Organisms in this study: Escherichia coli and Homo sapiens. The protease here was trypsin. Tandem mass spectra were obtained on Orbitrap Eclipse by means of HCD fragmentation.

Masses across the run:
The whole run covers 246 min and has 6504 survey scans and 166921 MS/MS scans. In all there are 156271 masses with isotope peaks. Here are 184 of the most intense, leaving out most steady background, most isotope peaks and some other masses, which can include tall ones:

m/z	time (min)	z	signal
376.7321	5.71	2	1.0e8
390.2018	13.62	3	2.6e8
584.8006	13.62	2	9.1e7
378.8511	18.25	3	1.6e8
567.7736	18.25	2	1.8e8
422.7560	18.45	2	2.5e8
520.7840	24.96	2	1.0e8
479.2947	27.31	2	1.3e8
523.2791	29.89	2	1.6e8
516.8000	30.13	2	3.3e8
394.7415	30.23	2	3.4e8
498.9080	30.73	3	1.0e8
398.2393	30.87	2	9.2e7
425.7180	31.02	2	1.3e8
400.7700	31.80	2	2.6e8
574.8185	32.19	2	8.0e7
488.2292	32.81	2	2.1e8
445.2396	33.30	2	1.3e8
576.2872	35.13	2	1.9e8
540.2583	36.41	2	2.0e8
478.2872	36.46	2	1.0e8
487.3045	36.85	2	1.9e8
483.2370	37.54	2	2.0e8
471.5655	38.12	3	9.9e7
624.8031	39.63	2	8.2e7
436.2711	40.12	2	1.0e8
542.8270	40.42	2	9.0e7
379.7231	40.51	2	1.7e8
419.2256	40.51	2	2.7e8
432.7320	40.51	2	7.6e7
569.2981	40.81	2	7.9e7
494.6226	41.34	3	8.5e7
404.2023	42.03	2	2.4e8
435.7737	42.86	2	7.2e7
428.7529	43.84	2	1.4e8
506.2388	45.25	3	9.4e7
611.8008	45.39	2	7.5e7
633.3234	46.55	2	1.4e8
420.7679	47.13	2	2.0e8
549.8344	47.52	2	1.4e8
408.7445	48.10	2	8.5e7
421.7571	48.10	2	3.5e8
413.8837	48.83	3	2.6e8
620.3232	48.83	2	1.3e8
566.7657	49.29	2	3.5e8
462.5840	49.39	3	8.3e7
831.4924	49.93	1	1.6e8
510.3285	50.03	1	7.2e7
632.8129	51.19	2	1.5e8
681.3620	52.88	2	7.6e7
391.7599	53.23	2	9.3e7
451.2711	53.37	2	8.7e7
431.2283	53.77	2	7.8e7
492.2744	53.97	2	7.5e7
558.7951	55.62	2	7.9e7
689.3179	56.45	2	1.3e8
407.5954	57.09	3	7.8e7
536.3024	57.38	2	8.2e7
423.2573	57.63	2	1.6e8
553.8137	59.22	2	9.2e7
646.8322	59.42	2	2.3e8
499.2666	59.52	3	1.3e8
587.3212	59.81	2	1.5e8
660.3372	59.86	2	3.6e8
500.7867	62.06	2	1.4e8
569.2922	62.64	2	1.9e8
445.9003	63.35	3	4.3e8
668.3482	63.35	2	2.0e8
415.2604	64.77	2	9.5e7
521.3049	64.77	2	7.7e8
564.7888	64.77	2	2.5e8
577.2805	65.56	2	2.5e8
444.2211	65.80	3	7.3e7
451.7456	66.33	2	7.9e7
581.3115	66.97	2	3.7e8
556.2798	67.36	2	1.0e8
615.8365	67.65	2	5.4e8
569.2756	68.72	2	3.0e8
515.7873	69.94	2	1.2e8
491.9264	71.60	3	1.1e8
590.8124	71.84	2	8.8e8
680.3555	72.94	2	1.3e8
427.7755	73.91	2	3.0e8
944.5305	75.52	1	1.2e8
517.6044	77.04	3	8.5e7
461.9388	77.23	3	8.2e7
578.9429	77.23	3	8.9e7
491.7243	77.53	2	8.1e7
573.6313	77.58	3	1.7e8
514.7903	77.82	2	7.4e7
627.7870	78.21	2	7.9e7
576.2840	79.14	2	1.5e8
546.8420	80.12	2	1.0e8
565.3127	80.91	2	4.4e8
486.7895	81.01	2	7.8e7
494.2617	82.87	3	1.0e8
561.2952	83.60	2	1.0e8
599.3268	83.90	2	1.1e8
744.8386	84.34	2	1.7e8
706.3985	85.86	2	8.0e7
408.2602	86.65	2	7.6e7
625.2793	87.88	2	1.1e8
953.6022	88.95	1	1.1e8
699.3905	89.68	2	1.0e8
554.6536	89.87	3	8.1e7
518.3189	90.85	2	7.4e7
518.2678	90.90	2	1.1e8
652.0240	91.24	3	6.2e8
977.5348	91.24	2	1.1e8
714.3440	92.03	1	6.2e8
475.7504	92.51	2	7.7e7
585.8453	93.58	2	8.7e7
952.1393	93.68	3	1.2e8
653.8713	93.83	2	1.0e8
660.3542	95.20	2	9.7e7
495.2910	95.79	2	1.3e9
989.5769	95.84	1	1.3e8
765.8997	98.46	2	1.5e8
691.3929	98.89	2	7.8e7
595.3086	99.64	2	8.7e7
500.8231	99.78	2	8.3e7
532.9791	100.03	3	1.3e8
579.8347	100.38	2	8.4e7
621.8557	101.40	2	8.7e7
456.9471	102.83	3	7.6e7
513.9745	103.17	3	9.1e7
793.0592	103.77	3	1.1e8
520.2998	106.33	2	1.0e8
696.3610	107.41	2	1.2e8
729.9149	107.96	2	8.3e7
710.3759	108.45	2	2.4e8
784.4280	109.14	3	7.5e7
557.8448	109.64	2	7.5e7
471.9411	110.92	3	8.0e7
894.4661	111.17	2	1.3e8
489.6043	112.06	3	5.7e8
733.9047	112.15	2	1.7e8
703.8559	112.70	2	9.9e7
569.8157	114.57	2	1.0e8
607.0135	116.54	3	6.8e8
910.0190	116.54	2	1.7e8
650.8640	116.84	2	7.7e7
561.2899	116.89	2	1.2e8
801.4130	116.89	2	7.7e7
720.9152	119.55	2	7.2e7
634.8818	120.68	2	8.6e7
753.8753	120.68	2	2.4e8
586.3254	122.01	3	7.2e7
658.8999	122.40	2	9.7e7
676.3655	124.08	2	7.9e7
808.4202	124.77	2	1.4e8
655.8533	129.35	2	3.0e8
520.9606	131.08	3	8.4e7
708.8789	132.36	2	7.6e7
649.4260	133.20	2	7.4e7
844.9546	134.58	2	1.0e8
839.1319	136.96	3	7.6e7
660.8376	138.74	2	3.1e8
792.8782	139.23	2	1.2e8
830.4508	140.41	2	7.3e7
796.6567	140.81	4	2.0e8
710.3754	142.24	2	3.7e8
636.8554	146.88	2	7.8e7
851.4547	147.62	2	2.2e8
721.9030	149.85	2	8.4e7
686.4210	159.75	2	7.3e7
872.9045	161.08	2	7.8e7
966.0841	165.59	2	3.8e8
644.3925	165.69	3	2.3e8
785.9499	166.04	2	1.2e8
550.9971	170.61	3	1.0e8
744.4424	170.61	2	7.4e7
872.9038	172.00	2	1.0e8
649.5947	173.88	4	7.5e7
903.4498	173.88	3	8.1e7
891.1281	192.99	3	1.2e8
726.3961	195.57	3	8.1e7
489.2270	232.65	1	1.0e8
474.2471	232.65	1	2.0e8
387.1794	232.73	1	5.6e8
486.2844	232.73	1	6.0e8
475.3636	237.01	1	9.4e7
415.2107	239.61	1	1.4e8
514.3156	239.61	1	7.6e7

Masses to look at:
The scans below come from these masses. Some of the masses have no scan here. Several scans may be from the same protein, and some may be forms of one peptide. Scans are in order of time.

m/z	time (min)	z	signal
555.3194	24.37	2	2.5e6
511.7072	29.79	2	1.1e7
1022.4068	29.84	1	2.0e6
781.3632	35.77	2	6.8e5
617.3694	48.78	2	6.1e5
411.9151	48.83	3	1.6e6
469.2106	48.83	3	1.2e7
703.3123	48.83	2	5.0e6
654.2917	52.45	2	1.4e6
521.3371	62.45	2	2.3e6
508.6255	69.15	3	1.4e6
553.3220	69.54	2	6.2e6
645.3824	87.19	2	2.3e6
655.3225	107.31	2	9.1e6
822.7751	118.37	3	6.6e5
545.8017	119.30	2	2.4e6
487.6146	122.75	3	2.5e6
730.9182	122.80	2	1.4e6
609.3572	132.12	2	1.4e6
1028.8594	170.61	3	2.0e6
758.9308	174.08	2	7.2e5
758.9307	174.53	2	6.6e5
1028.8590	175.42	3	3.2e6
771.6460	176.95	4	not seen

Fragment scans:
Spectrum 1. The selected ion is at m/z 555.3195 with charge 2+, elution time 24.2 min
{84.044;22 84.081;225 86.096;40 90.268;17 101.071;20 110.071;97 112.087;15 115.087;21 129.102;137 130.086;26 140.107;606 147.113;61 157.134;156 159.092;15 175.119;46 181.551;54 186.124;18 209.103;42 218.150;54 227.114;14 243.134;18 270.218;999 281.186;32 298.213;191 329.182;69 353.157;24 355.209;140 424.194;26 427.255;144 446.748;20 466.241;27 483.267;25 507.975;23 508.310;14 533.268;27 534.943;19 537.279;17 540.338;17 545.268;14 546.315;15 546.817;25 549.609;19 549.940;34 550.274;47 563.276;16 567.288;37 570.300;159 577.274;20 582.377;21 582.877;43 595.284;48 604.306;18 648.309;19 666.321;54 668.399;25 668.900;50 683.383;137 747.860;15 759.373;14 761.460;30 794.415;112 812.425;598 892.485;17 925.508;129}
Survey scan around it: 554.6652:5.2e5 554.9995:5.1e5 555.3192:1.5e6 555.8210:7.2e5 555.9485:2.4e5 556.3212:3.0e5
Identified fragments: 147.113: y1, 218.150: y2, 355.209: y3, 483.267: y4, 570.300: y5, 683.383: y6, 812.425: y7, 925.508: y8, 298.213: b2, 427.255: b3, 540.338: b4, 892.485: b7, 446.748: b7 2+, 129.102: y1-H2O, 130.086: y1-NH3, 466.241: y4-NH3, 794.415: y7-H2O, 281.186: b2-NH3, 157.134: a1, 270.218: a2, 546.315: prec-H2O 2+, 209.103: internal HA, 243.134: internal IE, 329.182: internal ISQ, 353.157: internal SQH, 424.194: internal SQHA, 84.044: immonium E-H2O, 84.081: immonium K-NH3, 86.096: immonium L/I, 101.071: immonium Q, 110.071: immonium H
Top candidate: K[Propionyl]IEISQHAK (prob. 0.90)

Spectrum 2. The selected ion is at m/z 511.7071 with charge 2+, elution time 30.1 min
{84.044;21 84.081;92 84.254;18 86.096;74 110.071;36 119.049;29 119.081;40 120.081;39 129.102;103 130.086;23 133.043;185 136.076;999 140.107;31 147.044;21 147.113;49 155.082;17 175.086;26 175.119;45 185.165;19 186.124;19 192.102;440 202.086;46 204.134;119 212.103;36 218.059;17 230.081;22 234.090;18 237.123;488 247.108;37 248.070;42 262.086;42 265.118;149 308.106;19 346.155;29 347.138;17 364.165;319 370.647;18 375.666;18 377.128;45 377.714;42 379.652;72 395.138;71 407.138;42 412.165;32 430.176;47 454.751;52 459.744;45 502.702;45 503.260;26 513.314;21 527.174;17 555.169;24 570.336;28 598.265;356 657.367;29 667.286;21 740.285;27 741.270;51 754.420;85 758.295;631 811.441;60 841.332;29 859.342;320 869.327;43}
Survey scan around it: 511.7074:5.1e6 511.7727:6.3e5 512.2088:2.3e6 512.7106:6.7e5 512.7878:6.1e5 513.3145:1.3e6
Identified fragments: 147.113: y1, 204.134: y2, 364.165: y3, 598.265: y5, 758.295: y6, 379.652: y6 2+, 859.342: y7, 430.176: y7 2+, 265.118: b2, 129.102: y1-H2O, 130.086: y1-NH3, 186.124: y2-H2O, 346.155: y3-H2O, 347.138: y3-NH3, 740.285: y6-H2O, 741.270: y6-NH3, 370.647: y6-H2O 2+, 841.332: y7-H2O, 247.108: b2-H2O, 407.138: b3-H2O, 237.123: a2, 502.702: prec-H2O 2+, 218.059: internal C[Carbamidomethyl]G, 234.090: internal TC[Carbamidomethyl]-CO, 248.070: internal C[Carbamidomethyl]S, 262.086: internal TC[Carbamidomethyl], 308.106: internal FC[Carbamidomethyl], 377.128: internal C[Carbamidomethyl]SF-H2O, 395.138: internal C[Carbamidomethyl]SF, 555.169: internal C[Carbamidomethyl]SFC[Carbamidomethyl], 84.081: immonium K-NH3, 120.081: immonium F, 133.043: immonium C(cam), 136.076: immonium Y
Top candidate: YTC[Carbamidomethyl]SFC[Carbamidomethyl]GK (prob. 0.99)

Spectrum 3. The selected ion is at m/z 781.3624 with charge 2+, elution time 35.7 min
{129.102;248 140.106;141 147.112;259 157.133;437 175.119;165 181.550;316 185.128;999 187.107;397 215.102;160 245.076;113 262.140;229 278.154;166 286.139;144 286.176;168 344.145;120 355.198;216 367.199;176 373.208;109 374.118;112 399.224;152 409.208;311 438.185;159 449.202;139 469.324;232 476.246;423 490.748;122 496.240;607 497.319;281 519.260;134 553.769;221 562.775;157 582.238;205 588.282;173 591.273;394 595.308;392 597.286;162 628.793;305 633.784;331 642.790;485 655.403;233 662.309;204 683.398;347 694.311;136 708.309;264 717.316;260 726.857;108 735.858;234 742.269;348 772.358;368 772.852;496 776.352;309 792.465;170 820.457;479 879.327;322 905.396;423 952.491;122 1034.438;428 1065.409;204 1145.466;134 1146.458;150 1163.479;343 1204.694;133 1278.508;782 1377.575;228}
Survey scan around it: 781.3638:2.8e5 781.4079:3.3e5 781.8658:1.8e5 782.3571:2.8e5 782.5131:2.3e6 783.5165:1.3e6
Identified fragments: 147.112: y1, 278.154: y2, 438.185: y3, 582.238: y5, 742.269: y6, 879.327: y7, 1065.409: y8, 497.319: b5, 683.398: b6, 820.457: b7, 490.748: b8 2+, 519.260: b9 2+, 562.775: b10 2+, 642.790: b11 2+, 708.309: b12 2+, 129.102: y1-H2O, 694.311: y12-H2O 2+, 553.769: b10-H2O 2+, 633.784: b11-H2O 2+, 469.324: a5, 655.403: a6, 792.465: a7, 772.358: prec-H2O 2+, 772.852: prec-NH3 2+
Top candidate: RAVGIWHC[Carbamidomethyl]GSC[Carbamidomethyl]MK (prob. 0.99)
Likely co-fragmented peptide: LAVDEEENADNNTK, charge 2, m/z 781.35; its peaks: 185.128: b2, 399.224: b4, 476.246: y4, 591.273: y5, 662.309: y6, 776.352: y7, 905.396: y8, 1034.438: y9, 1163.479: y10, 1278.508: y11, 1377.575: y12

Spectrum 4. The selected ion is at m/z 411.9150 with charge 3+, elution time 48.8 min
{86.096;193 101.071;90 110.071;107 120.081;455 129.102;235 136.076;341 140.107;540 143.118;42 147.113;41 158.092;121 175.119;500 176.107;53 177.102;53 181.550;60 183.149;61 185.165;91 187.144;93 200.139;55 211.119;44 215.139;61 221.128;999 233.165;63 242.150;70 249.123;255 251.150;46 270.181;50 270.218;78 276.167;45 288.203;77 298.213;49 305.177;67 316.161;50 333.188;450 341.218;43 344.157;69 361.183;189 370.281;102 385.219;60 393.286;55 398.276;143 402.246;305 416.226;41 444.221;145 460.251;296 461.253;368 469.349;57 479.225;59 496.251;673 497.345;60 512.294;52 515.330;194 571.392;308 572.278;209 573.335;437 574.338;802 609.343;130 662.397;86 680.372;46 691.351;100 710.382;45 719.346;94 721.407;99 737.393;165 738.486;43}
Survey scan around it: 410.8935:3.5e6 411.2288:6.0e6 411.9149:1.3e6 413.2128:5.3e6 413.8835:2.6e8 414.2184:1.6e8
Identified fragments: 175.119: y1, 276.167: y2, 333.188: y3, 496.251: y4, 680.372: y5, 737.393: y6, 398.276: b4, 497.345: b5, 738.486: b7, 158.092: y1-NH3, 316.161: y3-NH3, 479.225: y4-NH3, 370.281: a4, 469.349: a5, 270.181: internal VGI, 341.218: internal VGK[Propionyl], 86.096: immonium L/I, 136.076: immonium Y
Top candidate: KVGIVGK[Propionyl]YGTR (prob. 0.90)

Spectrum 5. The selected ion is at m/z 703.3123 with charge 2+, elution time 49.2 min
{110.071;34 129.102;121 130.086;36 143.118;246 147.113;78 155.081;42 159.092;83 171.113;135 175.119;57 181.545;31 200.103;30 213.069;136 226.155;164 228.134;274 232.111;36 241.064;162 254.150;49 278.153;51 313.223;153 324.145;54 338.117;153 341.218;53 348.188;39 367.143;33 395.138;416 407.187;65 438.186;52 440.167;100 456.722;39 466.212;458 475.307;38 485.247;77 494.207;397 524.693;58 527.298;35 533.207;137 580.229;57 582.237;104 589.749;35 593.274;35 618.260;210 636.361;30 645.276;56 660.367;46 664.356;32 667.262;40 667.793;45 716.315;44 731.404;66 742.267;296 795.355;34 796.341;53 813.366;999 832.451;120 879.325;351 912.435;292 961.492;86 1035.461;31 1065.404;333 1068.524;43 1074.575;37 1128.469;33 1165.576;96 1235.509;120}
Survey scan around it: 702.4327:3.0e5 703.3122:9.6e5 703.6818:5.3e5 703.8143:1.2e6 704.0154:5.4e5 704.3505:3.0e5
Compared with scan 3, this peptide measures about 156.10 Da lighter. Shared peaks include scan 3's y1, y2, y3, y5, y6, y7 and y8. Moved by the same mass: that scan's b5 to 341.218 (b4 here), b6 to 527.298 (b5 here), b7 to 664.356 (b6 here).
Identified fragments: 147.113: y1, 278.153: y2, 438.186: y3, 582.237: y5, 742.267: y6, 879.325: y7, 440.167: y7 2+, 1065.404: y8, 533.207: y8 2+, 589.749: y9 2+, 1235.509: y10, 618.260: y10 2+, 667.793: y11 2+, 171.113: b2, 228.134: b3, 341.218: b4, 527.298: b5, 664.356: b6, 1128.469: b10, 129.102: y1-H2O, 130.086: y1-NH3, 524.693: y8-NH3 2+, 143.118: a2, 313.223: a4, 636.361: a6, 110.071: immonium H, 159.092: immonium W
Top candidate: AVGIWHC[Carbamidomethyl]GSC[Carbamidomethyl]MK (prob. 0.99)

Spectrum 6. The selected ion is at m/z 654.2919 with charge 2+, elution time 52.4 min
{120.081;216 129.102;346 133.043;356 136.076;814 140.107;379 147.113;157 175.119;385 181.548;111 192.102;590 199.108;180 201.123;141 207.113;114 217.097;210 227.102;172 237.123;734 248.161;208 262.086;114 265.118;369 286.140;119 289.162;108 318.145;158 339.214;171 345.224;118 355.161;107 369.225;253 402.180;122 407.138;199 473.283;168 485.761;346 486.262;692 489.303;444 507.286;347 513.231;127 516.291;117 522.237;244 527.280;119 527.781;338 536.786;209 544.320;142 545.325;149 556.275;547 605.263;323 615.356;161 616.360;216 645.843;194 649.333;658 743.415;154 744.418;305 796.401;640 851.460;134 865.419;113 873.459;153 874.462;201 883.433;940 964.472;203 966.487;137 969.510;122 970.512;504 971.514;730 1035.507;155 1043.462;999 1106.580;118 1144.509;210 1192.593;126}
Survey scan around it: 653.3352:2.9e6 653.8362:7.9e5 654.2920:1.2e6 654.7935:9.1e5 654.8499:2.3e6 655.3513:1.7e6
Compared with scan 2, the neutral mass is about 285.17 Da heavier. Recurring here: scan 2's b2 and y1. Moved by the same mass, divided by the ion's charge: scan 2's y2 to 489.303 (y4 here), y3 to 649.333 (y5 here), y5 to 883.433 (y7 here), y6 to 1043.462 (y8 here), y6 2+ to 522.237 (y8 2+ here).
Identified fragments: 147.113: y1, 248.161: y2, 489.303: y4, 649.333: y5, 796.401: y6, 883.433: y7, 1043.462: y8, 522.237: y8 2+, 1144.509: y9, 265.118: b2, 129.102: y1-H2O, 865.419: y7-H2O, 513.231: y8-H2O 2+, 407.138: b3-H2O, 237.123: a2, 402.180: internal C[Carbamidomethyl]GK[Propionyl], 120.081: immonium F, 133.043: immonium C(cam), 136.076: immonium Y
Top candidate: YTC[Carbamidomethyl]SFC[Carbamidomethyl]GK[Propionyl]TK (prob. 0.90)

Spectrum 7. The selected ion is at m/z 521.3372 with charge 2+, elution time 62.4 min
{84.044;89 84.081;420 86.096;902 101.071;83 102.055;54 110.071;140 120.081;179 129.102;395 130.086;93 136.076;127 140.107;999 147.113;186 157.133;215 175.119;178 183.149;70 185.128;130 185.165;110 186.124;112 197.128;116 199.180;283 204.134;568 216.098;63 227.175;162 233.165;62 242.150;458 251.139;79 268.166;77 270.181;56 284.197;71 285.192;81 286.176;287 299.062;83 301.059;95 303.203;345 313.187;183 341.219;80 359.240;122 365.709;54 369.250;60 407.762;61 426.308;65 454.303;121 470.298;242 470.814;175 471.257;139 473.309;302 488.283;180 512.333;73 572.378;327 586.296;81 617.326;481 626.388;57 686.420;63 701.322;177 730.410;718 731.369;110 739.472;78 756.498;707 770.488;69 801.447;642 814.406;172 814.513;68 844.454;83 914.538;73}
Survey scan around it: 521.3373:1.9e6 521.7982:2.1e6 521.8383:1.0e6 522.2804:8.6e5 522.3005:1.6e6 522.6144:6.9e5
Identified fragments: 147.113: y1, 204.134: y2, 303.203: y3, 473.309: y5, 572.378: y6, 756.498: y7, 470.814: y8 2+, 286.176: b2, 470.298: b3, 626.388: b5, 739.472: b6, 129.102: y1-H2O, 130.086: y1-NH3, 186.124: y2-H2O, 285.192: y3-H2O, 268.166: b2-H2O, 512.333: prec-H2O 2+, 270.181: internal VGI, 341.219: internal K[Propionyl]VG, 369.250: internal VGIV, 454.303: internal K[Propionyl]VGI, 84.081: immonium K-NH3, 86.096: immonium L/I
Top candidate: TK[Propionyl]K[Propionyl]VGIVGK (prob. 0.90)

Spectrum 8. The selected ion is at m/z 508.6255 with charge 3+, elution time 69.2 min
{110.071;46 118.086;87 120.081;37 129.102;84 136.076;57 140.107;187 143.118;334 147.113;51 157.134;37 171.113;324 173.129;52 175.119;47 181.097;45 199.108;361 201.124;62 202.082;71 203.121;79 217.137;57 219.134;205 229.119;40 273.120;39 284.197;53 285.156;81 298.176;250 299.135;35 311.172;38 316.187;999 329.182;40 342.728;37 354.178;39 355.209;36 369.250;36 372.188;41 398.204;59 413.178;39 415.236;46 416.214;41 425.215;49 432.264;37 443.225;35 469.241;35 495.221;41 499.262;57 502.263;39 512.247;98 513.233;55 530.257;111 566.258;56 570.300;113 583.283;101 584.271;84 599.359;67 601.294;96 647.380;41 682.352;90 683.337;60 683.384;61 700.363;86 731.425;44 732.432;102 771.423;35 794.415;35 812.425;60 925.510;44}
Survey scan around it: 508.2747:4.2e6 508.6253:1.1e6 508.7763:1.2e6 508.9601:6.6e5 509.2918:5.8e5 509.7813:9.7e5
Identified fragments: 147.113: y1, 355.209: y3, 570.300: y5, 683.384: y6, 812.425: y7, 925.510: y8, 647.380: y10 2+, 415.236: b3, 599.359: b4, 129.102: y1-H2O, 201.124: y2-NH3, 794.415: y7-H2O, 203.121: a2, 110.071: immonium H
Top candidate: MVK[Propionyl]K[Propionyl]IEISQHAK (prob. 0.40); none of these (prob. 0.60)

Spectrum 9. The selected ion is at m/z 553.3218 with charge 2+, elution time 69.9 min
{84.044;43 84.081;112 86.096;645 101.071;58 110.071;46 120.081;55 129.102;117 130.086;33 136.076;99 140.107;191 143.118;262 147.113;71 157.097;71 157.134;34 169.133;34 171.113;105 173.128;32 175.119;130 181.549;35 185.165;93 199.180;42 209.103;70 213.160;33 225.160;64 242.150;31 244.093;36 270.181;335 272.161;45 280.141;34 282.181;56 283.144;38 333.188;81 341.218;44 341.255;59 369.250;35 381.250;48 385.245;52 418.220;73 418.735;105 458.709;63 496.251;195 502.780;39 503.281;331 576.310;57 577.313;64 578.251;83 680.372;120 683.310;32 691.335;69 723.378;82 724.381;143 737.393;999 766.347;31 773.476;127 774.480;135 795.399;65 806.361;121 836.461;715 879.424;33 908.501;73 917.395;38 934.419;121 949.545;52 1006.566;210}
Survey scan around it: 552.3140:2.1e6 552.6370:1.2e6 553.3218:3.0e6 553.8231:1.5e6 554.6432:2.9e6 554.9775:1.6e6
Compared with scan 4, the neutral mass is about 128.09 Da lighter. Recurring here: that scan's y1, y3, y4, y5 and y6. Moved by the same mass: that scan's b4 to 270.181 (b3 here), b5 to 369.250 (b4 here).
Identified fragments: 175.119: y1, 333.188: y3, 496.251: y4, 680.372: y5, 737.393: y6, 836.461: y7, 418.735: y7 2+, 949.545: y8, 1006.566: y9, 157.097: b2, 270.181: b3, 369.250: b4, 129.102: a2, 341.255: a4, 143.118: internal GI-CO, 171.113: internal GI, 185.165: internal IV-CO, 213.160: internal IV, 242.150: internal GK[Propionyl], 341.218: internal VGK[Propionyl], 86.096: immonium L/I, 136.076: immonium Y
Top candidate: VGIVGK[Propionyl]YGTR (prob. 0.90)

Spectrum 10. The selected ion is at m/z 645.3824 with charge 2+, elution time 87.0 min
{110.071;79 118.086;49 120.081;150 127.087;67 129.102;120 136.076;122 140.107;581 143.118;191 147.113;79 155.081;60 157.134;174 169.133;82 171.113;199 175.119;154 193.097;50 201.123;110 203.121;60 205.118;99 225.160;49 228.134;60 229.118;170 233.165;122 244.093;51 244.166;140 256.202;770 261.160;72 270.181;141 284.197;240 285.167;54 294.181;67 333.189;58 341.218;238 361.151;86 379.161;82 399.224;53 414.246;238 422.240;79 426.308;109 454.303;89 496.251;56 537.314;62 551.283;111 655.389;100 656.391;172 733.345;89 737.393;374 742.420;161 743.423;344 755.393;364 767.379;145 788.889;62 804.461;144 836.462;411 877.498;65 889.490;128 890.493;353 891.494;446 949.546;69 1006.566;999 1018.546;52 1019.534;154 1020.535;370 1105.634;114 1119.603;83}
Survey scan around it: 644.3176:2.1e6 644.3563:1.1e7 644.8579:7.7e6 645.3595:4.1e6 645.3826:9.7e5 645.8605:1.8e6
Against scan 4, this peptide measures about 56.03 Da heavier. The peaks in common include that scan's y1, y3, y4 and y6. Shifted by that mass: scan 4's b4 to 454.303.
Identified fragments: 175.119: y1, 333.189: y3, 496.251: y4, 737.393: y6, 836.462: y7, 949.546: y8, 1006.566: y9, 1105.634: y10, 284.197: b2, 341.218: b3, 454.303: b4, 157.134: a1, 256.202: a2, 426.308: a4, 270.181: internal VGI, 136.076: immonium Y
Top candidate: K[Propionyl]VGIVGK[Propionyl]YGTR (prob. 0.90)

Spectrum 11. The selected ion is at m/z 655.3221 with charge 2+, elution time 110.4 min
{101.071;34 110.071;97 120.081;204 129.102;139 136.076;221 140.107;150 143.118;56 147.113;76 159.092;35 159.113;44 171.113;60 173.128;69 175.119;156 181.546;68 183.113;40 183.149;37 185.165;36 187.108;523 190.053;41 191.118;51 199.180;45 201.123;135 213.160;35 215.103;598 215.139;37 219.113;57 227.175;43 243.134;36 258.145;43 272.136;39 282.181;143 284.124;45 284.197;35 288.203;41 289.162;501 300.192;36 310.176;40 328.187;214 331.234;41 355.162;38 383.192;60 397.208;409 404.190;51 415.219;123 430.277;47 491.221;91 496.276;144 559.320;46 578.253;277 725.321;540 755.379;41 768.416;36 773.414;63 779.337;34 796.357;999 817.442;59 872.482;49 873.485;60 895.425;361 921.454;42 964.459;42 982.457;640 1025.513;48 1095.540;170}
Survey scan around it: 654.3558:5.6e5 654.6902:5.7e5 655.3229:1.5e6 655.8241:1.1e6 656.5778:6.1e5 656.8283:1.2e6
Identified fragments: 175.119: y1, 289.162: y2, 404.190: y3, 491.221: y4, 578.253: y5, 725.321: y6, 796.357: y7, 895.425: y8, 982.457: y9, 1095.540: y10, 215.103: b2, 328.187: b3, 415.219: b4, 272.136: y2-NH3, 779.337: y7-NH3, 310.176: b3-H2O, 397.208: b4-H2O, 496.276: b5-H2O, 187.108: a2, 300.192: a3, 143.118: internal VA-CO, 171.113: internal VA, 173.128: internal LS-CO, 183.113: internal LS-H2O, 185.165: internal VL-CO, 201.123: internal LS, 213.160: internal VL, 258.145: internal SVA, 120.081: immonium F
Top candidate: DVLSVAFSSDNR (prob. 0.99)
Likely co-fragmented peptide: FAANINKESIVDVEGVVR, charge 3, m/z 654.02; its peaks: 219.113: b2, 430.277: y4, 559.320: y5, 773.414: y7, 872.482: y8

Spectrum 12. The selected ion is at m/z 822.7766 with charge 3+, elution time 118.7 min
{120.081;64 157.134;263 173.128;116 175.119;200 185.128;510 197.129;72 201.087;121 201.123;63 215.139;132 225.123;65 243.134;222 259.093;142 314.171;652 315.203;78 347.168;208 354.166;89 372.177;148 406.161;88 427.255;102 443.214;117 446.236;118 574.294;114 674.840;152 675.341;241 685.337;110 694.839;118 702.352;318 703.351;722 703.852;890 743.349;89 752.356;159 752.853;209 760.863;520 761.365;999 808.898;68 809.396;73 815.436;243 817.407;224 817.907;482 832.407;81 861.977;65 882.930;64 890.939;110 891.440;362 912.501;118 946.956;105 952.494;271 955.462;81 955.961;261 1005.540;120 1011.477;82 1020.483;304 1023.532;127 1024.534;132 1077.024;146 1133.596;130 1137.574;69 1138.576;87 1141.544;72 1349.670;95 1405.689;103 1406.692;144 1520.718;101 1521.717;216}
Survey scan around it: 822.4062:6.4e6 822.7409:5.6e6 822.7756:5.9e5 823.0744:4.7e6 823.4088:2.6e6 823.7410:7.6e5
Identified fragments: 175.119: y1, 861.977: y15 2+, 912.501: y16 2+, 1005.540: y17 2+, 1133.596: y21 2+, 201.123: b2, 173.128: a2
Top candidate: TVAGGAWTYNTTSAVTVK[Propionyl]SAIRR (prob. 0.25); none of these (prob. 0.75)

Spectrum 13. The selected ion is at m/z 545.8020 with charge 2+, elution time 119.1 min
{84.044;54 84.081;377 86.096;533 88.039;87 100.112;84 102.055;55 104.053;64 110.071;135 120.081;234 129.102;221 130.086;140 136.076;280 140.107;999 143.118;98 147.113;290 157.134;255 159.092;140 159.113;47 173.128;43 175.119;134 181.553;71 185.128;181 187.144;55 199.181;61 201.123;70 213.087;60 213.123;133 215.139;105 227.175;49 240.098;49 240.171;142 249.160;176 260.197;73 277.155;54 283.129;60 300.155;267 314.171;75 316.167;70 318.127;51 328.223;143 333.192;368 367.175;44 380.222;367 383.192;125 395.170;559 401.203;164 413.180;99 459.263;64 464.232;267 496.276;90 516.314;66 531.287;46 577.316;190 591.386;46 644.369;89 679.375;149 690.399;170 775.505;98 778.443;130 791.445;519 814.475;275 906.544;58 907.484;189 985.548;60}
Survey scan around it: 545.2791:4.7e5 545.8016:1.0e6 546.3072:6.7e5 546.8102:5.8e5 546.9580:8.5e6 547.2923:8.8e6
Identified fragments: 147.113: y1, 333.192: y2, 464.232: y3, 577.316: y4, 690.399: y5, 791.445: y6, 300.155: b2, 401.203: b3, 129.102: y1-H2O, 130.086: y1-NH3, 316.167: y2-NH3, 283.129: b2-NH3, 383.192: b3-H2O, 496.276: b4-H2O, 88.039: a1, 328.223: internal TII, 459.263: internal TIIM, 84.081: immonium K-NH3, 86.096: immonium L/I, 104.053: immonium M, 159.092: immonium W
Top candidate: DK[Propionyl]TIIMWK (prob. 0.90)

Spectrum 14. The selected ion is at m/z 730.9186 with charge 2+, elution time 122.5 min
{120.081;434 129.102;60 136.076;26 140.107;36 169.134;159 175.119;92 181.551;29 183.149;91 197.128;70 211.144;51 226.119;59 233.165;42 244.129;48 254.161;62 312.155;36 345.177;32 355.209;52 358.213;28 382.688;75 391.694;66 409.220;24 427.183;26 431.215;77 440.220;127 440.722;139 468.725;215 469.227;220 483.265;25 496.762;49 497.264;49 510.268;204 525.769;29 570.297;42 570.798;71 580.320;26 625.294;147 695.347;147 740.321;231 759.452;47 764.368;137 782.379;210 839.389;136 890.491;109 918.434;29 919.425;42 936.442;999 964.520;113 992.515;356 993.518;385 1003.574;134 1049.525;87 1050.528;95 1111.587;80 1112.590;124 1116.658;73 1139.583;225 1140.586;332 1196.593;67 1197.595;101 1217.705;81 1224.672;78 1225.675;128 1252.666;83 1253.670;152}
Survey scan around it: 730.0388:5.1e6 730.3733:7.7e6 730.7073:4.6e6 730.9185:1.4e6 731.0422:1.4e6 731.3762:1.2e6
Identified fragments: 175.119: y1, 759.452: y5, 890.491: y6, 1003.574: y7, 1116.658: y8, 1217.705: y9, 244.129: b2, 345.177: b3, 226.119: b2-H2O
Top candidate: DKTIIMWK[Propionyl]LTR (prob. 0.40); none of these (prob. 0.60)

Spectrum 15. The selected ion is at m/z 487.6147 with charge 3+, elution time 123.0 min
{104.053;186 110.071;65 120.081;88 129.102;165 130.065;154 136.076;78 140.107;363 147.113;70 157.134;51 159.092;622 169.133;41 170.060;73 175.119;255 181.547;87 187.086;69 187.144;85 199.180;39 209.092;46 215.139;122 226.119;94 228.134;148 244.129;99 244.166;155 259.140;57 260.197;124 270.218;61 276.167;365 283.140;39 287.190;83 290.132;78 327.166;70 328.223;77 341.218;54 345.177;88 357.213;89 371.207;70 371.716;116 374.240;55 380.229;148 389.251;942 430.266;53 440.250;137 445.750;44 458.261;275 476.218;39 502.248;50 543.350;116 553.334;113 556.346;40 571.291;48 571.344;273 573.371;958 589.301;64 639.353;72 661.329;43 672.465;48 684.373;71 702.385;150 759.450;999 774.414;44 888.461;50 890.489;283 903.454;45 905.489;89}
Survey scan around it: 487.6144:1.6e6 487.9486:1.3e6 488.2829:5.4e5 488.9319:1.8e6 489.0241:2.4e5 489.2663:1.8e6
Identified fragments: 175.119: y1, 276.167: y2, 389.251: y3, 573.371: y4, 287.190: y4 2+, 759.450: y5, 380.229: y5 2+, 890.489: y6, 445.750: y6 2+, 244.129: b2, 345.177: b3, 458.261: b4, 571.344: b5, 702.385: b6, 888.461: b7, 259.140: y2-NH3, 556.346: y4-NH3, 371.716: y5-NH3 2+, 226.119: b2-H2O, 327.166: b3-H2O, 440.250: b4-H2O, 553.334: b5-H2O, 684.373: b6-H2O, 430.266: a4, 543.350: a5, 187.144: internal TI-CO, 215.139: internal TI, 328.223: internal TII, 371.207: internal WK[Propionyl], 502.248: internal MWK[Propionyl], 104.053: immonium M, 159.092: immonium W
Top candidate: DKTIIMWK[Propionyl]LTR (prob. 0.90)

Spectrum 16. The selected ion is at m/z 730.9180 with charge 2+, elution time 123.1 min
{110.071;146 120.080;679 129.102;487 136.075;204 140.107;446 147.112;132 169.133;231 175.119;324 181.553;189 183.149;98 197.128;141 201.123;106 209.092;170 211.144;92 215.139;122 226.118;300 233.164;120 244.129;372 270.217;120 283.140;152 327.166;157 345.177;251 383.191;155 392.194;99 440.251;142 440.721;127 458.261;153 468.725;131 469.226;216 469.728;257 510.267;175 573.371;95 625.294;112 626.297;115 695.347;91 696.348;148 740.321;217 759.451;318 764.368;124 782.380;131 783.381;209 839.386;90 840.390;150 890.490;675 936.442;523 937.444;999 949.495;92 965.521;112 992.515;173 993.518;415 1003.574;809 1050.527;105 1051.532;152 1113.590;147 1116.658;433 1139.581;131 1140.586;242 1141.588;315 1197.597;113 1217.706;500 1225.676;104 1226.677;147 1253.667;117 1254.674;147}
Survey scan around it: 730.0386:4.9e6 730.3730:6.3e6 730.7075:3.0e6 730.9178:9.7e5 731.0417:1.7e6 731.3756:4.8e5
Same neutral mass as scan 15, at another charge and at about the same time. Shared peaks include scan 15's b2, b3, b4, y1, y4, y5 and y6.
Identified fragments: 175.119: y1, 573.371: y4, 759.451: y5, 890.490: y6, 1003.574: y7, 1116.658: y8, 1217.706: y9, 244.129: b2, 345.177: b3, 458.261: b4, 226.118: b2-H2O, 327.166: b3-H2O, 440.251: b4-H2O
Top candidate: DKTIIMWK[Propionyl]LTR (prob. 0.90)

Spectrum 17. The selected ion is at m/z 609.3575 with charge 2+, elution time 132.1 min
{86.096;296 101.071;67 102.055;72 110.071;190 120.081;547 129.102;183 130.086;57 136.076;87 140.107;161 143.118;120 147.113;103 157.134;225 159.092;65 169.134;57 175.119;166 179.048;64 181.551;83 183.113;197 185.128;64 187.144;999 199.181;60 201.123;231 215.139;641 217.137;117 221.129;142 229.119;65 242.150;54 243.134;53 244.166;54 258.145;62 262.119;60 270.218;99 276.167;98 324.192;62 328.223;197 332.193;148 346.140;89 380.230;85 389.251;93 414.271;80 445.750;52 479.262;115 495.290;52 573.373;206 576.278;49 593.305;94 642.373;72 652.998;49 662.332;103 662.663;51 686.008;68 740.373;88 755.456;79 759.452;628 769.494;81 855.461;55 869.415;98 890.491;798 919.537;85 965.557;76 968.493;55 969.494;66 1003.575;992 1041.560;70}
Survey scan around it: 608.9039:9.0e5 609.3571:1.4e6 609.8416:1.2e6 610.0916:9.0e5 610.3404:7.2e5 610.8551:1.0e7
Compared with scan 16, the neutral mass is about 243.12 Da lighter. Shared peaks include scan 16's y1, y4, y5, y6 and y7. Shifted by that mass: that scan's b4 to 215.139 (b2 here).
Identified fragments: 175.119: y1, 276.167: y2, 389.251: y3, 573.373: y4, 759.452: y5, 380.230: y5 2+, 890.491: y6, 445.750: y6 2+, 1003.575: y7, 215.139: b2, 328.223: b3, 187.144: a2, 86.096: immonium L/I, 159.092: immonium W
Top candidate: TIIMWK[Propionyl]LTR (prob. 0.90)

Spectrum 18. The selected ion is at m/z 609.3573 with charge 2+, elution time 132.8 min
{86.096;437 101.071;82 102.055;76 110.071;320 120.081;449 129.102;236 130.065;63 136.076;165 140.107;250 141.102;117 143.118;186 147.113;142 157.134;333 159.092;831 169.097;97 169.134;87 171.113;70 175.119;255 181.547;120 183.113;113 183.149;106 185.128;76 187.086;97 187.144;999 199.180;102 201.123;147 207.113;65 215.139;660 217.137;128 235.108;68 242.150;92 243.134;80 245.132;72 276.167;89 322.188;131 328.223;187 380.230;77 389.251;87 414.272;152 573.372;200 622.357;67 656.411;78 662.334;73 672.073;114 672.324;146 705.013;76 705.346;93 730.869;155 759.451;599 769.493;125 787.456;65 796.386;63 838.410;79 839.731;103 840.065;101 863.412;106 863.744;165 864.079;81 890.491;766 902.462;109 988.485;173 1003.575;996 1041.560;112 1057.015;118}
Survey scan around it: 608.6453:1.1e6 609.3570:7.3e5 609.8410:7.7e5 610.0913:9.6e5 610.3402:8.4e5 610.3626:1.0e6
The same precursor as scan 17. Recurring here: scan 17's y1, y2, y3, y4, y5, y5 2+, y6 and y7.
Identified fragments: 175.119: y1, 276.167: y2, 389.251: y3, 573.372: y4, 759.451: y5, 380.230: y5 2+, 890.491: y6, 1003.575: y7, 215.139: b2, 328.223: b3, 187.144: a2, 217.137: internal IM-CO, 245.132: internal IM, 86.096: immonium L/I, 159.092: immonium W
Top candidate: TIIMWK[Propionyl]LTR (prob. 0.90)

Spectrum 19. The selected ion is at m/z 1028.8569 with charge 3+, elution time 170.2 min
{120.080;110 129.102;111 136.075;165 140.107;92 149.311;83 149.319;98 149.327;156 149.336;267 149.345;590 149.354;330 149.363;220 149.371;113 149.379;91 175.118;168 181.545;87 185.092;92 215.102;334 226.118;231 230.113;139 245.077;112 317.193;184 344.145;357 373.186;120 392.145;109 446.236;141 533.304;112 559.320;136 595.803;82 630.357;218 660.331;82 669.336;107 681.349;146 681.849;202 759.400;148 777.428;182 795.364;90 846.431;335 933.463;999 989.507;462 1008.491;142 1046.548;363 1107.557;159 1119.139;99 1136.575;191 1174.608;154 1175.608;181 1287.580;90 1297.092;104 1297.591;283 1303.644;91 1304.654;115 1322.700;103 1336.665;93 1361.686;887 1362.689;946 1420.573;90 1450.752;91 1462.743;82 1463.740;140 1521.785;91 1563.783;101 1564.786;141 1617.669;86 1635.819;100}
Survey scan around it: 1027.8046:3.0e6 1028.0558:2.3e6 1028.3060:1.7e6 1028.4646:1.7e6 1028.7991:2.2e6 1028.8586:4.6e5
Identified fragments: 175.118: y1, 533.304: y5, 777.428: y7, 989.507: y9, 1136.575: y10, 1361.686: y12, 681.349: y12 2+, 1462.743: y13, 1563.783: y14, 1463.740: y26 2+, 669.336: b12 2+, 1450.752: b13, 1521.785: b14, 660.331: b12-H2O 2+, 373.186: internal PQF, 120.080: immonium F, 681.849: y12 2+ isotope, 1362.689: y12 isotope, 1564.786: y14 isotope
Top candidate: GTLK[Carboxymethyl]GHNGWVTQIATTPQFPDMILSASR (prob. 0.35); none of these (prob. 0.65)

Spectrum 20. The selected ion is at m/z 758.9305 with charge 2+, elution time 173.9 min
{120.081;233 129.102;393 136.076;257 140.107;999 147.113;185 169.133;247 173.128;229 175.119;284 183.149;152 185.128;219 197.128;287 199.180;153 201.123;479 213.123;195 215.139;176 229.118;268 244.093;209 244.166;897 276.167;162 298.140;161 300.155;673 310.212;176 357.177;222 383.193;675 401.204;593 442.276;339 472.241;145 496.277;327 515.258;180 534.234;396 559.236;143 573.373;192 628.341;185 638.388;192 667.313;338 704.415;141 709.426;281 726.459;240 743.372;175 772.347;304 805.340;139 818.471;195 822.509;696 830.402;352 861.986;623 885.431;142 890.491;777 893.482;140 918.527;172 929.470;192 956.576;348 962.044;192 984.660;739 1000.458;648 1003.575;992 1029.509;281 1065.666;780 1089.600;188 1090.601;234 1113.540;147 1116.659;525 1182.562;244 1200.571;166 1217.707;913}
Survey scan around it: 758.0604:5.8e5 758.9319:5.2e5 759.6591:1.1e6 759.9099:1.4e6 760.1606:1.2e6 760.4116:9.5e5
Compared with scan 15, this peptide measures about 56.02 Da heavier. The peaks in common include scan 15's y1, y2, y4 and y6. Shifted by that mass: scan 15's b2 to 300.155, b3 to 401.204.
Identified fragments: 175.119: y1, 276.167: y2, 573.373: y4, 890.491: y6, 1003.575: y7, 1116.659: y8, 1217.707: y9, 300.155: b2, 401.204: b3, 383.193: b3-H2O, 496.277: b4-H2O
Top candidate: DK[Propionyl]TIIMWK[Propionyl]LTR (prob. 0.90)

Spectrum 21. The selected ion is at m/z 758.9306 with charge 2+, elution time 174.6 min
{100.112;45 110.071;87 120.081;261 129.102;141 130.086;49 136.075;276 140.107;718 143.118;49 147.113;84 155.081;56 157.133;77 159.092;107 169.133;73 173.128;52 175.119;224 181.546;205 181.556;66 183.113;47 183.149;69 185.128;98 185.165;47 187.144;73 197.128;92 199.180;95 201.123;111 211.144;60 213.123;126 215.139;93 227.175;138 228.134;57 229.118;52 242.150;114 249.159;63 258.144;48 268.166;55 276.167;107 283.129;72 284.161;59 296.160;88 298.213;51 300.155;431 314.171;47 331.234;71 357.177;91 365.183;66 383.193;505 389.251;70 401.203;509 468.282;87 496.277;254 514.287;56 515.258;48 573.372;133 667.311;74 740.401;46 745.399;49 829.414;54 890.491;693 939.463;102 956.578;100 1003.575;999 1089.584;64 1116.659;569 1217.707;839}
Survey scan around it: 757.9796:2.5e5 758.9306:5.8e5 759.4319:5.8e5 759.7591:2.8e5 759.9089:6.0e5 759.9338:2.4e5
The same precursor as scan 20. The peaks in common include that scan's b3, y1, y2, y4, y6, y7, y8 and y9.
Identified fragments: 175.119: y1, 276.167: y2, 389.251: y3, 573.372: y4, 890.491: y6, 1003.575: y7, 1116.659: y8, 1217.707: y9, 300.155: b2, 401.203: b3, 514.287: b4, 283.129: b2-NH3, 383.193: b3-H2O, 496.277: b4-H2O, 740.401: b6-H2O, 187.144: internal TI-CO, 197.128: internal TI-H2O, 199.180: internal II-CO, 215.139: internal TI, 227.175: internal II, 298.213: internal K[Propionyl]L, 159.092: immonium W
Top candidate: DK[Propionyl]TIIMWK[Propionyl]LTR (prob. 0.90)

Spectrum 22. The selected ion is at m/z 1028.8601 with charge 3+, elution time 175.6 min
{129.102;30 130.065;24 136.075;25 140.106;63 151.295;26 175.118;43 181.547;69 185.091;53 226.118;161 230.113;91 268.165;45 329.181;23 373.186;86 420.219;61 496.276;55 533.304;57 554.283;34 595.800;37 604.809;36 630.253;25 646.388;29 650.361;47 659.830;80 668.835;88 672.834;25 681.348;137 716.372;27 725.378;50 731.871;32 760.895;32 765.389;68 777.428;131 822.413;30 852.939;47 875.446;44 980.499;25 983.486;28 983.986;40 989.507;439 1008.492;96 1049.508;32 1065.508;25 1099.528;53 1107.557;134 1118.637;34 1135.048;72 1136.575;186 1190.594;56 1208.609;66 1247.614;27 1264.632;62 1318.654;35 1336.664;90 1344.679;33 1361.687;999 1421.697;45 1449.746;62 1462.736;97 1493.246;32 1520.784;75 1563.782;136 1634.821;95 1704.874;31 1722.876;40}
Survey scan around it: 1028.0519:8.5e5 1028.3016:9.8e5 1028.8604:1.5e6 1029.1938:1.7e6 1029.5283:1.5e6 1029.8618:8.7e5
Identified fragments: 175.118: y1, 420.219: y4, 533.304: y5, 646.388: y6, 777.428: y7, 989.507: y9, 1136.575: y10, 1264.632: y11, 1361.687: y12, 681.348: y12 2+, 1462.736: y13, 731.871: y13 2+, 1563.782: y14, 1634.821: y15, 650.361: b6, 765.389: b7, 822.413: b8, 1008.492: b9, 1107.557: b10, 554.283: b10 2+, 1208.609: b11, 604.809: b11 2+, 1336.664: b12, 668.835: b12 2+, 1449.746: b13, 725.378: b13 2+, 1520.784: b14, 760.895: b14 2+, 1722.876: b16, 1247.614: y11-NH3, 672.834: y12-NH3 2+, 980.499: y18-NH3 2+, 496.276: b5-NH3, 1190.594: b11-H2O, 595.800: b11-H2O 2+, 1318.654: b12-H2O, 659.830: b12-H2O 2+, 716.372: b13-H2O 2+, 1704.874: b16-H2O, 852.939: b16-H2O 2+, 226.118: internal PQ, 230.113: internal TQ, 329.181: internal VTQ, 373.186: internal PQF
Top candidate: GTLK[Propionyl]GHN[Deamidated]GWVTQIATTPQFPDMILSASR picked at isotope +1 (prob. 0.40); none of these (prob. 0.60)

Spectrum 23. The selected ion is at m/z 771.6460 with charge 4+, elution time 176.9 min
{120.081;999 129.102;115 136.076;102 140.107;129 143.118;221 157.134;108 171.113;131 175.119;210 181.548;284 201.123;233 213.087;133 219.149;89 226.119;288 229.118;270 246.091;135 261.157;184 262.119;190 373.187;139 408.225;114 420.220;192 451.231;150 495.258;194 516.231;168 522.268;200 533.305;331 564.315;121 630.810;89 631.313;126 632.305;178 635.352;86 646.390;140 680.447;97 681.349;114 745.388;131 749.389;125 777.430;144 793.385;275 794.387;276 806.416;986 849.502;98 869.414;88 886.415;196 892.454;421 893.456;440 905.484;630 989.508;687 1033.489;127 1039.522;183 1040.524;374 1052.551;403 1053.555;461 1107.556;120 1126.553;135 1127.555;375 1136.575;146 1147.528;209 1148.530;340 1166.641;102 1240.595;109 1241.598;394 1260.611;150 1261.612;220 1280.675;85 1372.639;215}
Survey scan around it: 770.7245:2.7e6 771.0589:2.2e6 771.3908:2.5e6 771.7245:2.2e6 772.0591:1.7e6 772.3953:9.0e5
Identified fragments: 175.119: y1, 420.220: y4, 533.305: y5, 646.390: y6, 777.430: y7, 892.454: y8, 989.508: y9, 495.258: y9 2+, 1136.575: y10, 681.349: y12 2+, 1039.522: b19-NH3 2+, 373.187: internal PQF, 120.081: immonium F, 893.456: y8 isotope
Top candidate: GTLK[Carbamidomethyl]GHNGWVTQIATTPQFPDMILSASR (prob. 0.25); GTLKGH[Carbamidomethyl]NGWVTQIATTPQFPDMILSASR (prob. 0.10); none of these (prob. 0.65)
These differ only in where the modification sits.

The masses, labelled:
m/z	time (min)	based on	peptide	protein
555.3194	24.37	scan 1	K[Propionyl]IEISQHAK	RPL37A
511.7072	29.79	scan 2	YTC[Carbamidomethyl]SFC[Carbamidomethyl]GK	RPL37A (or a close relative)
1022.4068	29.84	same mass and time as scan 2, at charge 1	YTC[Carbamidomethyl]SFC[Carbamidomethyl]GK	RPL37A (or a close relative)
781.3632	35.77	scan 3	RAVGIWHC[Carbamidomethyl]GSC[Carbamidomethyl]MK	RPL37A
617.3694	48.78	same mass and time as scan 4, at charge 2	KVGIVGK[Propionyl]YGTR	RPL37A
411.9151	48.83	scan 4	KVGIVGK[Propionyl]YGTR	RPL37A
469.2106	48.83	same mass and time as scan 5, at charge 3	AVGIWHC[Carbamidomethyl]GSC[Carbamidomethyl]MK	RPL37A
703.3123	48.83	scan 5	AVGIWHC[Carbamidomethyl]GSC[Carbamidomethyl]MK	RPL37A
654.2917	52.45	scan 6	YTC[Carbamidomethyl]SFC[Carbamidomethyl]GK[Propionyl]TK	RPL37A (or a close relative)
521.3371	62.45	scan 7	TK[Propionyl]K[Propionyl]VGIVGK	RPL37A
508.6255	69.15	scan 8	MVK[Propionyl]K[Propionyl]IEISQHAK (only a guess)	RPL37A, if the peptide is right
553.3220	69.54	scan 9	VGIVGK[Propionyl]YGTR	RPL37A
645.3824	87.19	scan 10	K[Propionyl]VGIVGK[Propionyl]YGTR	RPL37A
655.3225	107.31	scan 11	DVLSVAFSSDNR	RACK1
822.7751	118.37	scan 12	TVAGGAWTYNTTSAVTVK[Propionyl]SAIRR (only a guess)	RPL37A, if the peptide is right
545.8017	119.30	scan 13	DK[Propionyl]TIIMWK	RACK1
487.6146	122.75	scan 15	DKTIIMWK[Propionyl]LTR	RACK1
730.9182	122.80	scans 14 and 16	DKTIIMWK[Propionyl]LTR	RACK1
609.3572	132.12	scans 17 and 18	TIIMWK[Propionyl]LTR	RACK1
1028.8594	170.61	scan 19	GTLK[Carboxymethyl]GHNGWVTQIATTPQFPDMILSASR (only a guess)	RACK1, if the peptide is right
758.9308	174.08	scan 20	DK[Propionyl]TIIMWK[Propionyl]LTR	RACK1
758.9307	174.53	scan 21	DK[Propionyl]TIIMWK[Propionyl]LTR	RACK1
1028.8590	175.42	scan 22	GTLK[Propionyl]GHN[Deamidated]GWVTQIATTPQFPDMILSASR picked at isotope +1 (only a guess)	RACK1, if the peptide is right
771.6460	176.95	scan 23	GTLK[Carbamidomethyl]GHNGWVTQIATTPQFPDMILSASR (only a guess)	RACK1, if the peptide is right

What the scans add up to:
- Scans 1, 2, 3, 4, 5, 6, 7, 9 and 10: 8 peptides of Large ribosomal subunit protein eL43 (RPL37A, P61513). These scans cover residues 5-17, 28-46 and 50-62 of its 92 residues. 2 of the peptides could also come from a close relative. Scans 8 and 12 may belong here too.
- Scans 11, 13, 15, 16, 17, 18, 20 and 21: 4 peptides of Small ribosomal subunit protein RACK1 (RACK1, P63244). These scans cover residues 37-47 and 107-118 of its 317 residues. Scans 14, 19, 22 and 23 may belong here too.